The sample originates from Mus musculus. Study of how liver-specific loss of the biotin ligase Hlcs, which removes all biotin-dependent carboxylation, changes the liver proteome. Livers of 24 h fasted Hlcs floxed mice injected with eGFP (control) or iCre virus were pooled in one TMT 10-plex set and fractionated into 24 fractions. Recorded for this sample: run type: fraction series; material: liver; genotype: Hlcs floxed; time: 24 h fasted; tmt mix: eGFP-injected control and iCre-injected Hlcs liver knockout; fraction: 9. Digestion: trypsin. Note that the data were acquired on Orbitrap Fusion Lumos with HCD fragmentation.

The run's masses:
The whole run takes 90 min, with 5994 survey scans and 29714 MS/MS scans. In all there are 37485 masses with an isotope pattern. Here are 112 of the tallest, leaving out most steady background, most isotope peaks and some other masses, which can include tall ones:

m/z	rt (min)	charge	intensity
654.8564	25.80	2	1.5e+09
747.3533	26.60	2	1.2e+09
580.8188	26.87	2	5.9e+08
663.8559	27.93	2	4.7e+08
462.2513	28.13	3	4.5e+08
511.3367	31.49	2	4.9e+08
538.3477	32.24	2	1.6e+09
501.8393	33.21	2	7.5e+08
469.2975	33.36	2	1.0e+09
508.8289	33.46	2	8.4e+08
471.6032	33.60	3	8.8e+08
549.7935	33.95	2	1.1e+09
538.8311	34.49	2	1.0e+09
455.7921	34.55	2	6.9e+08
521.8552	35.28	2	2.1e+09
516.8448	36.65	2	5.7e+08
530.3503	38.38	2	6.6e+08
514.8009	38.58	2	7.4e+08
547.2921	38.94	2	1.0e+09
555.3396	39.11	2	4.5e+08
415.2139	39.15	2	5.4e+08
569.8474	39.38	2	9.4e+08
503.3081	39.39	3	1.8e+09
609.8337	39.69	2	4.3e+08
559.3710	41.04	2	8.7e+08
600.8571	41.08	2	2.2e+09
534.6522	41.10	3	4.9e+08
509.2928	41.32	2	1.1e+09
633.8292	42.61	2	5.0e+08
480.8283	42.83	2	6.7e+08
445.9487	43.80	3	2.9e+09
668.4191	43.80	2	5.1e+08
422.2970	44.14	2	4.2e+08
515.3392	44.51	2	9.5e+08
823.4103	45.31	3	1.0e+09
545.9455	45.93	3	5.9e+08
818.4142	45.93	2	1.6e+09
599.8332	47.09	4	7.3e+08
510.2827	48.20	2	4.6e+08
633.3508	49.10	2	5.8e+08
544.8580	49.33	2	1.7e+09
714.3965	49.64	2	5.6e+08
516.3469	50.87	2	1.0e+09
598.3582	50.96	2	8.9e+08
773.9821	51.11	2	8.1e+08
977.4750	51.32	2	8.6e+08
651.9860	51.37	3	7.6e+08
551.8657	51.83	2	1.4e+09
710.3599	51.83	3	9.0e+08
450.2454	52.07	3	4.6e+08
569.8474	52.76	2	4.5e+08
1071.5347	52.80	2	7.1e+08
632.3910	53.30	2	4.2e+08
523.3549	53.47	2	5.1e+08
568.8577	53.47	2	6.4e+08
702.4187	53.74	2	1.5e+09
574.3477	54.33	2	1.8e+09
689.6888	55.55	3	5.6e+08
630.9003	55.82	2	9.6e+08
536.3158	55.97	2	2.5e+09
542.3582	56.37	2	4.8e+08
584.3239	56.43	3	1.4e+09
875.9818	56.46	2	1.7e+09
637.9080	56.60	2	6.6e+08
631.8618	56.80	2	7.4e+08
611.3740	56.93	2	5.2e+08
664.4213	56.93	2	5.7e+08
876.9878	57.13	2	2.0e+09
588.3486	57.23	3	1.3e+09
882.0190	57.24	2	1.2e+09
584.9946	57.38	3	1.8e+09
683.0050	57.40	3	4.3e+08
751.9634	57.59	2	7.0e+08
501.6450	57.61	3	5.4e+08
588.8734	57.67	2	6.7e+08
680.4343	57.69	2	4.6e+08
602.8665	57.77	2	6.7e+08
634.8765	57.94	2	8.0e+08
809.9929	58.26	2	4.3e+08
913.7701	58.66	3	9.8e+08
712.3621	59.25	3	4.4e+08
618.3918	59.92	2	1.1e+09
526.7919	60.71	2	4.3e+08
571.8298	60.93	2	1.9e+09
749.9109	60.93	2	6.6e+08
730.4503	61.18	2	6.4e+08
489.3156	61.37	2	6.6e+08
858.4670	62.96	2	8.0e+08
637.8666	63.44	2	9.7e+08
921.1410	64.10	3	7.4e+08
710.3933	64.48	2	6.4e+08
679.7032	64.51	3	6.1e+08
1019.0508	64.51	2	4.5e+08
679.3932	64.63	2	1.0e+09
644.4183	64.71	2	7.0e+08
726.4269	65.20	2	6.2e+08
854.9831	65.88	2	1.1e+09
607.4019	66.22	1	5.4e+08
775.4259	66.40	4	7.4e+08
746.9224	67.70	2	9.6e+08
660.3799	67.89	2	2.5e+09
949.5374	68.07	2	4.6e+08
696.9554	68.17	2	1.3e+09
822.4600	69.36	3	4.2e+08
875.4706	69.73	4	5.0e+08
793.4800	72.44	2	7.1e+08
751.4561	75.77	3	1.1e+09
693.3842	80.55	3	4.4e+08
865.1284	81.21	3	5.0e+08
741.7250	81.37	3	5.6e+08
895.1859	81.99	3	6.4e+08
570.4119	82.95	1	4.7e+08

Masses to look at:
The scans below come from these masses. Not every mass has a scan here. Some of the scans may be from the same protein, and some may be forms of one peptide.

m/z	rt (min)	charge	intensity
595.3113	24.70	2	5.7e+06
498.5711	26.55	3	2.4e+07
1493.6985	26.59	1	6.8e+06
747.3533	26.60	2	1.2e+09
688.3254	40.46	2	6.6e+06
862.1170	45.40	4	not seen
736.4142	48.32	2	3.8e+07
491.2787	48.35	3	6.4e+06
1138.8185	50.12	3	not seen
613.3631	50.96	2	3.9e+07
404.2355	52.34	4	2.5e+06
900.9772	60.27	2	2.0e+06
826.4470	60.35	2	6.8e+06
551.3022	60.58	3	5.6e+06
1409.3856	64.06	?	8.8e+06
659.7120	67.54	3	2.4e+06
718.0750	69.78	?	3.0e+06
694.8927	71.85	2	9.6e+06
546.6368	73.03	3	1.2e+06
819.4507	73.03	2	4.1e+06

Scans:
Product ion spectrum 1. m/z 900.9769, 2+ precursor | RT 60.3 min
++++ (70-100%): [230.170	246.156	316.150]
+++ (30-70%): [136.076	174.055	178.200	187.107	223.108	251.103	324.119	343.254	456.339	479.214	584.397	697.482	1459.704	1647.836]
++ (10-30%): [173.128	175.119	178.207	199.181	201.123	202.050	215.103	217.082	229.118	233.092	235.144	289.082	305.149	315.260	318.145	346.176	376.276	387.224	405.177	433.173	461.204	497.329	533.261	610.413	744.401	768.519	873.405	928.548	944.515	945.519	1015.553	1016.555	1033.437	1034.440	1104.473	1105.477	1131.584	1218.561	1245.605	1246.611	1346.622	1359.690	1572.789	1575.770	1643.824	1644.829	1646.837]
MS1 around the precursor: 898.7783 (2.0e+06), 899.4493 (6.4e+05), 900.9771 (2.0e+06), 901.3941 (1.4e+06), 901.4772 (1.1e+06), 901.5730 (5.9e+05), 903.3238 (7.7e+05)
Sequence: (tmt)-LLQLAC(cam)PGTGEADAR
Conf.: 0.99
From: Glycolipid transfer protein domain-containing protein 2 (Gltpd2, Q8K0R6)
Annotation: y1 175.119, cleaved tag 230.170, y2 246.156, a1 315.260, b1 343.254, b2 456.339, b3 584.397, b4 697.482, b5 768.519, y9 873.405, b6 928.548, y10 1033.437, y10 iso1 1034.440, y11 1104.473

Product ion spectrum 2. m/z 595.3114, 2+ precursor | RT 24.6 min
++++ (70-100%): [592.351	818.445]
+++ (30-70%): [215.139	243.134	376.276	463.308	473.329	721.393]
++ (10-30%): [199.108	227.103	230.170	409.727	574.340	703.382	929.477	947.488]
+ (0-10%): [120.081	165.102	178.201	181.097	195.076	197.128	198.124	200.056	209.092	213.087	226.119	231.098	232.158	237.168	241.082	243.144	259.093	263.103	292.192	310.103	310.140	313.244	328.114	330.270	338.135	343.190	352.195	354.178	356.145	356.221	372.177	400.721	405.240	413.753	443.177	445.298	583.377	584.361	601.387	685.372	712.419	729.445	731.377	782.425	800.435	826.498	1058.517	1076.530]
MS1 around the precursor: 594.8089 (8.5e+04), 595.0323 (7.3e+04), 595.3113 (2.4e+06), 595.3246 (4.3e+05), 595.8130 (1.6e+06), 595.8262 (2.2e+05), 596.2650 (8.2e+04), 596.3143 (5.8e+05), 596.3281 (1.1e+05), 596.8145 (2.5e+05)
Sequence: LEEPEESK(tmt)
Conf.: 0.99
From: Eukaryotic translation initiation factor 3 subunit J-A (Eif3j1, Q3UGC7) (or a close relative)
Annotation: int(EP-CO) 199.108, int(EP-H2O) 209.092, a2 215.139, int(EP) 227.103, cleaved tag 230.170, int(EE-CO) 231.098, int(EE-H2O) 241.082, b2 243.134, int(EE) 259.093, int(EEP-H2O) 338.135, y4-H2O++ 352.195, int(EEP) 356.145, b3 372.177, y1 376.276, y5-H2O++ 400.721, y5++ 409.727, int(PEES) 443.177, y2-H2O 445.298, y2 463.308, y3-H2O 574.340, y3 592.351, y4-H2O 703.382, y4 721.393, y5-H2O 800.435, y5 818.445, y6-H2O 929.477, y6 947.488, y7-H2O 1058.517, y7 1076.530

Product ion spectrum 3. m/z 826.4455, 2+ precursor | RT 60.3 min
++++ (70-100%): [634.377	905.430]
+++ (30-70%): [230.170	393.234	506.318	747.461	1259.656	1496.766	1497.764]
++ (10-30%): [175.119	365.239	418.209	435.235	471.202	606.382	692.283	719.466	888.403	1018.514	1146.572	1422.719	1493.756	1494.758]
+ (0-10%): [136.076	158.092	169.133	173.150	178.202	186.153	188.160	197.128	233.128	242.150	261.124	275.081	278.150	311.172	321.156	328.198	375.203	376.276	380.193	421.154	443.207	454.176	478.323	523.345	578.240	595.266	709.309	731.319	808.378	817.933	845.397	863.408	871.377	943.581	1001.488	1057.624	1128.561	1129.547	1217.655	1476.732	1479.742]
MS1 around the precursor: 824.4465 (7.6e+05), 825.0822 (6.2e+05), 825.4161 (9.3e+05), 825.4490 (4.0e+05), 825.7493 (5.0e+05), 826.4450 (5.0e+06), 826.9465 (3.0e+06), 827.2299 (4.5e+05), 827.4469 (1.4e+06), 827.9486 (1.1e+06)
Sequence: (tmt)-YLQIPVNC(cam)PYR
Conf.: 0.99
From: Catalase (Cat, P24270)
Annotation: Y immonium 136.076, y1-NH3 158.092, int(PV-CO) 169.133, y1 175.119, int(PV) 197.128, cleaved tag 230.170, int(PY-CO) 233.128, int(LQ) 242.150, int(PY) 261.124, int(NC(cam)) 275.081, int(PVN) 311.172, y2-NH3 321.156, a1 365.239, b1 393.234, y3-NH3 418.209, int(C(cam)PY) 421.154, y3 435.235, int(PVNC(cam)) 471.202, a2 478.323, b2 506.318, y4-NH3 578.240, y4 595.266, a3 606.382, b3 634.377, y5-NH3 692.283, y5 709.309, a4 719.466, int(PVNC(cam)PY) 731.319, b4 747.461, y6 808.378, precursor-NH3++ 817.933, y7-NH3 888.403, y7 905.430, b6 943.581, y8-NH3 1001.488, y8 1018.514, b7 1057.624, y9-NH3 1129.547, y9 1146.572, b8 1217.655, y10 1259.656

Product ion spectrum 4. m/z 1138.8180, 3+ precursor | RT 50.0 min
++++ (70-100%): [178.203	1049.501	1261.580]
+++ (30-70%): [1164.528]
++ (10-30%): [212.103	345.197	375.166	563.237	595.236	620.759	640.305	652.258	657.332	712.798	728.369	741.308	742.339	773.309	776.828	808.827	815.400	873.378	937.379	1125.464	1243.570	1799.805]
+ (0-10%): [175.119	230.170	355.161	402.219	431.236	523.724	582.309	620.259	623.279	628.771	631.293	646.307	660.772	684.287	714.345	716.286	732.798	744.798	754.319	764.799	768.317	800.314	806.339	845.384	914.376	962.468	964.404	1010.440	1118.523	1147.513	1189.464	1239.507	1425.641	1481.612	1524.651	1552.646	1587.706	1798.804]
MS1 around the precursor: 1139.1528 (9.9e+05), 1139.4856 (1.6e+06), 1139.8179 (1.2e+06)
Sequence: (tmt)-DGPM(ox)C(cam)MHDNQGGAPNYYPN(deam)SFSAPEQQR
Conf.: 0.95
From: Catalase (Cat, P24270)
Annotation: y1 175.119, int(PN) 212.103, cleaved tag 230.170, b1 345.197, int(PEQ) 355.161, int(PNY) 375.166, b2 402.219, y3 431.236, b4-CH4SO 582.309, b8++ 595.236, y11++ 631.293, y5-NH3 640.305, b4 646.307, b9++ 652.258, y5 657.332, b10++ 716.286, y6 728.369, b5-CH4SO 742.339, b11++ 744.798, b12-NH3++ 764.799, b12++ 773.309, b13-NH3++ 800.314, b5 806.339, b13++ 808.827, y7 815.400, b6-CH4SO 873.378, b15++ 914.376, b6 937.379, y8 962.468, b7-CH4SO 1010.440, y9 1049.501, b8-CH4SO 1125.464, y10 1164.528, b8 1189.464, b9-CH4SO 1239.507, y11-H2O 1243.570, y11 1261.580, b12-CH4SO 1481.612, b13-CH4SO 1552.646, y13 1587.706, y15 1798.804, y15 iso1 1799.805

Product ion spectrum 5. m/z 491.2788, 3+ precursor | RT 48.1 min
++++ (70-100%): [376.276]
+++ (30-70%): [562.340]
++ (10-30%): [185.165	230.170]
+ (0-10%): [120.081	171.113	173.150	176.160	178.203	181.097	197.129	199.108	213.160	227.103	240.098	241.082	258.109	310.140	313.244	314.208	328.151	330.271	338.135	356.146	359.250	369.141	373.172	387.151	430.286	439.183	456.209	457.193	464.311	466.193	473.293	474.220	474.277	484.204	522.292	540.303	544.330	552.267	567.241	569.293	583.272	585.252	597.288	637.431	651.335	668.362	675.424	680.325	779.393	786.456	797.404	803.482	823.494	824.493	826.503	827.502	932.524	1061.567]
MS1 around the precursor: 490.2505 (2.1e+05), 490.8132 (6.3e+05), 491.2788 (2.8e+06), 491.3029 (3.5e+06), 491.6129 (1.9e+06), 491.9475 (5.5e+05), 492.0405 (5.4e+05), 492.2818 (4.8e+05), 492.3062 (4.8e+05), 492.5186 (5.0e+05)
Sequence: VLTPEEQLADK(tmt)
Conf.: 0.99
From: Eukaryotic translation initiation factor 3 subunit J-A (Eif3j1, Q3UGC7) (or a close relative)
Annotation: int(TP-CO) 171.113, int(TP-H2O) 181.097, a2 185.165, int(TP) 199.108, b2 213.160, int(PE) 227.103, cleaved tag 230.170, int(EQ-H2O) 240.098, int(EQ) 258.109, int(TPE-H2O) 310.140, b3 314.208, int(TPE) 328.151, int(PEE-H2O) 338.135, int(PEE) 356.146, y1-NH3 359.250, int(EEQ-H2O) 369.141, y1 376.276, int(EEQ) 387.151, int(TPEE) 457.193, y2-H2O 473.293, y2-NH3 474.277, int(PEEQ) 484.204, b5-H2O 522.292, b5 540.303, y3-H2O 544.330, y3 562.340, int(PEEQL) 597.288, b6-H2O 651.335, y4 675.424, b7-H2O 779.393, y5-NH3 786.456, b7 797.404, y5 803.482, y6 932.524, y7 1061.567

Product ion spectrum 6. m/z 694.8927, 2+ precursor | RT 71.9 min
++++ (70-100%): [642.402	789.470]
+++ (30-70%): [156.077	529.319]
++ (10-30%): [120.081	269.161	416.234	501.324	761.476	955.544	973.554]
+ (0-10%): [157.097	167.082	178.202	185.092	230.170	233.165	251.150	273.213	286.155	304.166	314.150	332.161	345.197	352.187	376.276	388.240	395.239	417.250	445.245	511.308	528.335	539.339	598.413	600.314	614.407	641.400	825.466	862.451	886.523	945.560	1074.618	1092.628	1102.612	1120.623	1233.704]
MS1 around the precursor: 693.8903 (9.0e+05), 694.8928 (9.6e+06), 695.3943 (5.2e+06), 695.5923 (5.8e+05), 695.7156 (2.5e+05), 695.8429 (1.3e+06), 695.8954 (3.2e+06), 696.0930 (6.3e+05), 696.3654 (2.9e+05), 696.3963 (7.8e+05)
Sequence: (tmt)-DAILFPSFIH
Conf.: 0.50
Also possible: (tmt)-DALLFPSFIH - 0.50
The sequence fits with Ile and with Leu.
From: Catalase (Cat, P24270)
Annotation, assuming the first: F immonium 120.081, y1 156.077, int(PS-CO) 157.097, int(PS-H2O) 167.082, int(PS) 185.092, cleaved tag 230.170, y2-H2O 251.150, y2 269.161, int(FPS-H2O) 314.150, int(FPS) 332.161, b1 345.197, a2 388.240, b2 416.234, int(LFPS) 445.245, a3 501.324, b3-H2O 511.308, b3 529.319, y5 600.314, a4 614.407, b4 642.402, a5 761.476, b5 789.470, b6 886.523, a7 945.560, b7-H2O 955.544, b7 973.554, a8 1092.628, b8-H2O 1102.612, b8 1120.623, b9 1233.704

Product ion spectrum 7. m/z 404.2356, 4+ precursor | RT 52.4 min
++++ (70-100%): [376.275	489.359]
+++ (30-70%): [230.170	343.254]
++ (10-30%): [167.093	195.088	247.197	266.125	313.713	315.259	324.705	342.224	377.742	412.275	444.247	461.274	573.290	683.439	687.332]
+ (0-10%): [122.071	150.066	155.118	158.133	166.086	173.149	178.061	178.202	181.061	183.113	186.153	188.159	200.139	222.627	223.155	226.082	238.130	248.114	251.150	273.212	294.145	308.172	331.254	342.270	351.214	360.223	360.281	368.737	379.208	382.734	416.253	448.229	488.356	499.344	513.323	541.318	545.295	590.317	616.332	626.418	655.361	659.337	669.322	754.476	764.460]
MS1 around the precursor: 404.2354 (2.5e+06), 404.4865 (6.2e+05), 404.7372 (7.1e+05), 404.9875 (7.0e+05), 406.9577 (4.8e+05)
Sequence: (tmt)-LC(cam)ENIAGHLK(tmt) at M+1
Conf.: 0.90
Also possible: (tmt)-LC(cam)EN(deam)IAGHLK(tmt) - 0.10
The 1 Da shift has two readings: isotope or deamidation.
From: Catalase (Cat, P24270)
Annotation, assuming the first: int(GH-CO) 167.093, int(GH) 195.088, int(HL-CO) 223.155, cleaved tag 230.170, int(HL) 251.150, int(AGH) 266.125, int(GHL) 308.172, y3++ 313.713, a1 315.259, y4++ 342.224, b1 343.254, y1 376.275, y5++ 377.742, int(IAGH) 379.208, y2 489.359, y3 626.418, y4 683.439, y5 754.476

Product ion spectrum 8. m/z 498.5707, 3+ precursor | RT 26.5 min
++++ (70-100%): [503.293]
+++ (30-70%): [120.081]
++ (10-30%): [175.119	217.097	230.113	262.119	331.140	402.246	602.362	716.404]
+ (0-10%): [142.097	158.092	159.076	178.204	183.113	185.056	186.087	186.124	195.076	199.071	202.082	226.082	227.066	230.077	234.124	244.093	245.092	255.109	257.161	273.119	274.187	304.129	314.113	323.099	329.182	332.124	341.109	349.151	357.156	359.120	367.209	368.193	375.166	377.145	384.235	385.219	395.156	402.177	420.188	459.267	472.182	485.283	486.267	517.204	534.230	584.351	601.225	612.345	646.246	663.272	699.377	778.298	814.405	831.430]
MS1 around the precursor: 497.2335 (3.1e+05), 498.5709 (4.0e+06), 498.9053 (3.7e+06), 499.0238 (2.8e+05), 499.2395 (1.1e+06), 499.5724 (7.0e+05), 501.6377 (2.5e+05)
Sequence: FNSANEDNVTQVR
Conf.: 0.99
From: Catalase (Cat, P24270)
Annotation: F immonium 120.081, y1-NH3 158.092, int(SA) 159.076, y1 175.119, int(AN) 186.087, int(NS) 202.082, int(NE-H2O) 226.082, int(DN) 230.077, int(TQ) 230.113, a2 234.124, int(NE) 244.093, b2-NH3 245.092, int(NSA-H2O) 255.109, y2-NH3 257.161, b2 262.119, int(NSA) 273.119, y2 274.187, int(VTQ) 329.182, b3-H2O 331.140, b3-NH3 332.124, int(NED-H2O) 341.109, b3 349.151, int(NED) 359.120, y3-H2O 384.235, y3-NH3 385.219, b4-H2O 402.177, y3 402.246, b4 420.188, y4-H2O 485.283, y4-NH3 486.267, y4 503.293, b5-NH3 517.204, b5 534.230, y5-H2O 584.351, y5 602.362, b6-NH3 646.246, b6 663.272, y6-NH3 699.377, y6 716.404, b7 778.298, y7-NH3 814.405, y7 831.430

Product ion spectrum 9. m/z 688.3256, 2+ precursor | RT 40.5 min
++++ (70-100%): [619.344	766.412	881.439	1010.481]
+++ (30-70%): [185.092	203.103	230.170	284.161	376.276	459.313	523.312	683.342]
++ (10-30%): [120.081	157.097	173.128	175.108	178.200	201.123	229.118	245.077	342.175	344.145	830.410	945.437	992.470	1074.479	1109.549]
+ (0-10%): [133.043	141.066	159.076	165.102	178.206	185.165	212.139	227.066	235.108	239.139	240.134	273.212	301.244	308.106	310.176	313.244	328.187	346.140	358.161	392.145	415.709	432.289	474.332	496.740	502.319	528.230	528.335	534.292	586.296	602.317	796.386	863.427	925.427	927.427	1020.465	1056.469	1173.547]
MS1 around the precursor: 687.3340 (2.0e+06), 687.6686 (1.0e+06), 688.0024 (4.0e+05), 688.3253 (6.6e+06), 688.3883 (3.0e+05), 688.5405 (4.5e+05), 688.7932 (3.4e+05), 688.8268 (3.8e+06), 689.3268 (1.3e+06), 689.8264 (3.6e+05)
Sequence: TTVEDFC(cam)M(ox)K(tmt)
Conf.: 0.99
From: Developmentally-regulated GTP-binding protein 1 (Drg1, P32233)
Annotation: F immonium 120.081, C(cam) immonium 133.043, a2 175.108, b2-H2O 185.092, b2 203.103, cleaved tag 230.170, b3-H2O 284.161, int(VED) 344.145, y1 376.276, int(EDF) 392.145, y4++ 415.709, y2-CH4SO 459.313, y2 523.312, b5-H2O 528.230, y3-CH4SO 619.344, y3 683.342, y4-CH4SO 766.412, y4 830.410, y5-CH4SO 881.439, y5-H2O 927.427, y5 945.437, y6-CH4SO 1010.481, y6-H2O 1056.469, y6 1074.479, y7-CH4SO 1109.549, y7 1173.547

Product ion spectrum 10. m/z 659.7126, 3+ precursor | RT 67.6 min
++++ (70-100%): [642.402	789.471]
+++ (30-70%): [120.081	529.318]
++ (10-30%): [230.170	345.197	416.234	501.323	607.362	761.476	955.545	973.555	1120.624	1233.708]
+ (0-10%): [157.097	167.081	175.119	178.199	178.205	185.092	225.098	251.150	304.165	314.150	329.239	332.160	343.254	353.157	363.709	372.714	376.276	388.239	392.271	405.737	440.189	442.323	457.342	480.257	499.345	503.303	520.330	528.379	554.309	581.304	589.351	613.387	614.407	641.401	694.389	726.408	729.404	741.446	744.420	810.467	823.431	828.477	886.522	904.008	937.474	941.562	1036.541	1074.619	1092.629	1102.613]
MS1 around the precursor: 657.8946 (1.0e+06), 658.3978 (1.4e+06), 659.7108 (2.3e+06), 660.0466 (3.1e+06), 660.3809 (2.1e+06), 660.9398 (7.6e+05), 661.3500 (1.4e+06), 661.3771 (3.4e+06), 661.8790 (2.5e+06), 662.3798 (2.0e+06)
Sequence: unidentified

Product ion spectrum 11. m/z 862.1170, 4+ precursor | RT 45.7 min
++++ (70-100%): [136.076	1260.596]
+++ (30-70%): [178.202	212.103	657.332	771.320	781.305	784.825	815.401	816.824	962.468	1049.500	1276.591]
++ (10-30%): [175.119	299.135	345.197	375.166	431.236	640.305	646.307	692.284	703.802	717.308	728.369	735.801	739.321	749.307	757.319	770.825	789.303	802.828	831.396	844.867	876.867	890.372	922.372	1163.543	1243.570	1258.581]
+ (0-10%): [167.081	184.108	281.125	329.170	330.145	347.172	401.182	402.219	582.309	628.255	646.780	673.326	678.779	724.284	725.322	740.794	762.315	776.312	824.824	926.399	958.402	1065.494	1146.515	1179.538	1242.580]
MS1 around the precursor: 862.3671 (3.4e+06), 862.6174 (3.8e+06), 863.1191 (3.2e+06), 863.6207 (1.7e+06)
Relative to scan 4, the neutral mass is about 31.01 Da heavier. Shared peaks include scan 4's b4, y1, y3, y5, y6, y7, y8 and y9.
Sequence: (tmt)-DGPM(ox)C(cam)M(diox)HDNQGGAPNYYPNSFSAPEQQR
Conf.: 0.75
From: Catalase (Cat, P24270), if the peptide is right
Annotation: Y immonium 136.076, y1 175.119, int(PN-CO) 184.108, int(PN) 212.103, int(PNS-H2O) 281.125, int(PNS) 299.135, y5++ 329.170, b1 345.197, int(PNY) 375.166, b2 402.219, y3 431.236, b4-CH4SO 582.309, y5-NH3 640.305, b4 646.307, y5 657.332, y6 728.369, b12++ 789.303, y7 815.401, b13++ 824.824, y8 962.468, y9 1049.500, y10-NH3 1146.515, y10 1163.543, y11-H2O 1242.580, y11-NH3 1243.570, y11 1260.596

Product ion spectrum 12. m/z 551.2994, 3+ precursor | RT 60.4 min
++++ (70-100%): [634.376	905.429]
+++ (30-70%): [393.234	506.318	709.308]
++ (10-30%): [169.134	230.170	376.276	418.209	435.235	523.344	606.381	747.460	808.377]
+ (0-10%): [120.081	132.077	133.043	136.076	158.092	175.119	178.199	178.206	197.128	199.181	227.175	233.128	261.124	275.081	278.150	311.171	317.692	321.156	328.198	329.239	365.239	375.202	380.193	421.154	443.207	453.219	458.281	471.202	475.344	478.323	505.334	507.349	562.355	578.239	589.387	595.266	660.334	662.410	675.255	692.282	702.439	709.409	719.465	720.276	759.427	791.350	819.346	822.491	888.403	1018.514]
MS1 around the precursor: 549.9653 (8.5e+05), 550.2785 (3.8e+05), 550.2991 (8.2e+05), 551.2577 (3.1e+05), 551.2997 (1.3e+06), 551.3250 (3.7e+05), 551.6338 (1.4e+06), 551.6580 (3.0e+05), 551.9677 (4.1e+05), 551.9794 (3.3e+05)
The same neutral mass as scan 3, in a different charge state and at about the same time. Recurring here: that scan's b4, y1, y3, y4, y5, y6, y7 and y8.
Sequence: (tmt)-YLQIPVNC(cam)PYR
Conf.: 0.99
From: Catalase (Cat, P24270)
Annotation: C(cam) immonium 133.043, Y immonium 136.076, y1-NH3 158.092, int(PV-CO) 169.134, y1 175.119, int(PV) 197.128, cleaved tag 230.170, int(PY-CO) 233.128, int(PY) 261.124, int(NC(cam)) 275.081, int(PVN) 311.171, y2-NH3 321.156, a1 365.239, b1 393.234, y3-NH3 418.209, int(C(cam)PY) 421.154, y3 435.235, y7++ 453.219, int(PVNC(cam)) 471.202, a2 478.323, b2 506.318, y4-NH3 578.239, y4 595.266, a3 606.381, b3 634.376, y5-NH3 692.282, y5 709.308, a4 719.465, b4 747.460, y6-NH3 791.350, y6 808.377, y7-NH3 888.403, y7 905.429, y8 1018.514

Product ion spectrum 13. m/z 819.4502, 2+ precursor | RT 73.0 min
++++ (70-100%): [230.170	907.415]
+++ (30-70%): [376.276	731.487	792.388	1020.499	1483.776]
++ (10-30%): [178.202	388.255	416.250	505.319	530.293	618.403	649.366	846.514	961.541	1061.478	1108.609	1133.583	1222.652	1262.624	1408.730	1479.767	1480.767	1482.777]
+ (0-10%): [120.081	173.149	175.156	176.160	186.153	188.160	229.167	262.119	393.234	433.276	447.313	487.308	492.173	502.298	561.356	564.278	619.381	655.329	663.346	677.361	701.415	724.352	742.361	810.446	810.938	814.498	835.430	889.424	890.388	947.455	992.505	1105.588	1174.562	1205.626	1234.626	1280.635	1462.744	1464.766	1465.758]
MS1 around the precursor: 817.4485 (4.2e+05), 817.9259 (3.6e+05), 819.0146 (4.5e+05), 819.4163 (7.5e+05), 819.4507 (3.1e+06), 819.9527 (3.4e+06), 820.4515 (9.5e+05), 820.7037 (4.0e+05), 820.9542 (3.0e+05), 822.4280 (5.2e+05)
Sequence: (tmt)-WNFDDLLEK(tmt)
Conf.: 0.99
From: Developmentally-regulated GTP-binding protein 1 (Drg1, P32233)
Annotation: F immonium 120.081, cleaved tag 230.170, int(NF) 262.119, y1 376.276, a1 388.255, b1 416.250, y2-H2O 487.308, int(NFDD) 492.173, a2 502.298, y2 505.319, b2 530.293, y3 618.403, a3 649.366, b3 677.361, y4 731.487, b4 792.388, precursor-H2O++ 810.446, precursor-NH3++ 810.938, y5 846.514, b5-NH3 890.388, b5 907.415, y6 961.541, a6 992.505, b6 1020.499, a7 1105.588, y7 1108.609, b7 1133.583, y8-NH3 1205.626, y8 1222.652, a8 1234.626, b8 1262.624

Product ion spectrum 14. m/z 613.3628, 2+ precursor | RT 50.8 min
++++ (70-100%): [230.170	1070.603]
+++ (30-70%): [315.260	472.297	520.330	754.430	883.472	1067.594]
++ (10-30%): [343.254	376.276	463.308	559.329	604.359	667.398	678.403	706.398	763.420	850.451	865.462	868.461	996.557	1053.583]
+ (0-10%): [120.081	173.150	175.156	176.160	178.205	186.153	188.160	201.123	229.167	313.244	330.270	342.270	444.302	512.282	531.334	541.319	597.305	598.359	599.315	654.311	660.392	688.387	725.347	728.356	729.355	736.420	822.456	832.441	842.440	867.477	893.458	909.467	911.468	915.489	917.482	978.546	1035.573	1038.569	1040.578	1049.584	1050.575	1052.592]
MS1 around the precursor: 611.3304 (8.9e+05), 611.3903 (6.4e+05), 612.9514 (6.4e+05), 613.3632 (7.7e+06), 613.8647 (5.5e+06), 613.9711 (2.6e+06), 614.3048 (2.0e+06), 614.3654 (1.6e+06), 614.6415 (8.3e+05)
Sequence: (tmt)-IESFGSK(tmt)
Conf.: 0.99
From: Peptidyl-prolyl cis-trans isomerase F, mitochondrial (Ppif, Q99KR7)
Annotation: F immonium 120.081, cleaved tag 230.170, a1 315.260, b1 343.254, y1 376.276, a2 444.302, y2 463.308, b2 472.297, y3 520.330, a3 531.334, b3-H2O 541.319, b3 559.329, precursor-H2O++ 604.359, y4 667.398, a4 678.403, b4-H2O 688.387, b4 706.398, y5-H2O 736.420, y5 754.430, b5 763.420, a6 822.456, b6-H2O 832.441, b6 850.451, y6-H2O 865.462, y6 883.472

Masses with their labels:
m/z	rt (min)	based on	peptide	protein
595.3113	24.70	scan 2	LEEPEESK(tmt)	Eif3j1 (or a close relative)
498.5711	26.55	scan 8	FNSANEDNVTQVR	Cat
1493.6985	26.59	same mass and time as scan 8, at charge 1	FNSANEDNVTQVR	Cat
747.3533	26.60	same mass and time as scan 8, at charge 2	FNSANEDNVTQVR	Cat
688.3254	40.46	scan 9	TTVEDFC(cam)M(ox)K(tmt)	Drg1
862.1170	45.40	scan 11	(tmt)-DGPM(ox)C(cam)M(diox)HDNQGGAPNYYPNSFSAPEQQR (uncertain)	Cat, if the peptide is right
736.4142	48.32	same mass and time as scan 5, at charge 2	VLTPEEQLADK(tmt)	Eif3j1 (or a close relative)
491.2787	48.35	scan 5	VLTPEEQLADK(tmt)	Eif3j1 (or a close relative)
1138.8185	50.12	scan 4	(tmt)-DGPM(ox)C(cam)MHDNQGGAPNYYPN(deam)SFSAPEQQR	Cat
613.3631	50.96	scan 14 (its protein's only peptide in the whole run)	(tmt)-IESFGSK(tmt)	Ppif (rests on one peptide)
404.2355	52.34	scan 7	(tmt)-LC(cam)ENIAGHLK(tmt) at M+1	Cat
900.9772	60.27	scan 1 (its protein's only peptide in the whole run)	(tmt)-LLQLAC(cam)PGTGEADAR	Gltpd2 (rests on one peptide)
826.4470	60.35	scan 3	(tmt)-YLQIPVNC(cam)PYR	Cat
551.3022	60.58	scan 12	(tmt)-YLQIPVNC(cam)PYR	Cat
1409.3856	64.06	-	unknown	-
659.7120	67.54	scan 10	unknown	-
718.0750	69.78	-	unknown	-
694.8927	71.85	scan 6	(tmt)-DAILFPSFIH (I or L uncertain)	Cat
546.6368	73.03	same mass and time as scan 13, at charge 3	(tmt)-WNFDDLLEK(tmt)	Drg1
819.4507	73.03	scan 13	(tmt)-WNFDDLLEK(tmt)	Drg1

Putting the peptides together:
- Scans 2 and 5: 2 peptides of Eukaryotic translation initiation factor 3 subunit J-A (Eif3j1, Q3UGC7). These scans cover residues 102-120 of its 261 residues. Each could also come from a close relative.
- Scans 3, 4, 6, 7, 8 and 12: 5 peptides of Catalase (Cat, P24270). These scans cover residues 157-166, 370-380, 389-416, 432-444 and 459-468 of its 527 residues. Scan 11 may belong here too.
- Scans 9 and 13: 2 peptides of Developmentally-regulated GTP-binding protein 1 (Drg1, P32233). These scans cover residues 276-284 and 316-324 of its 367 residues.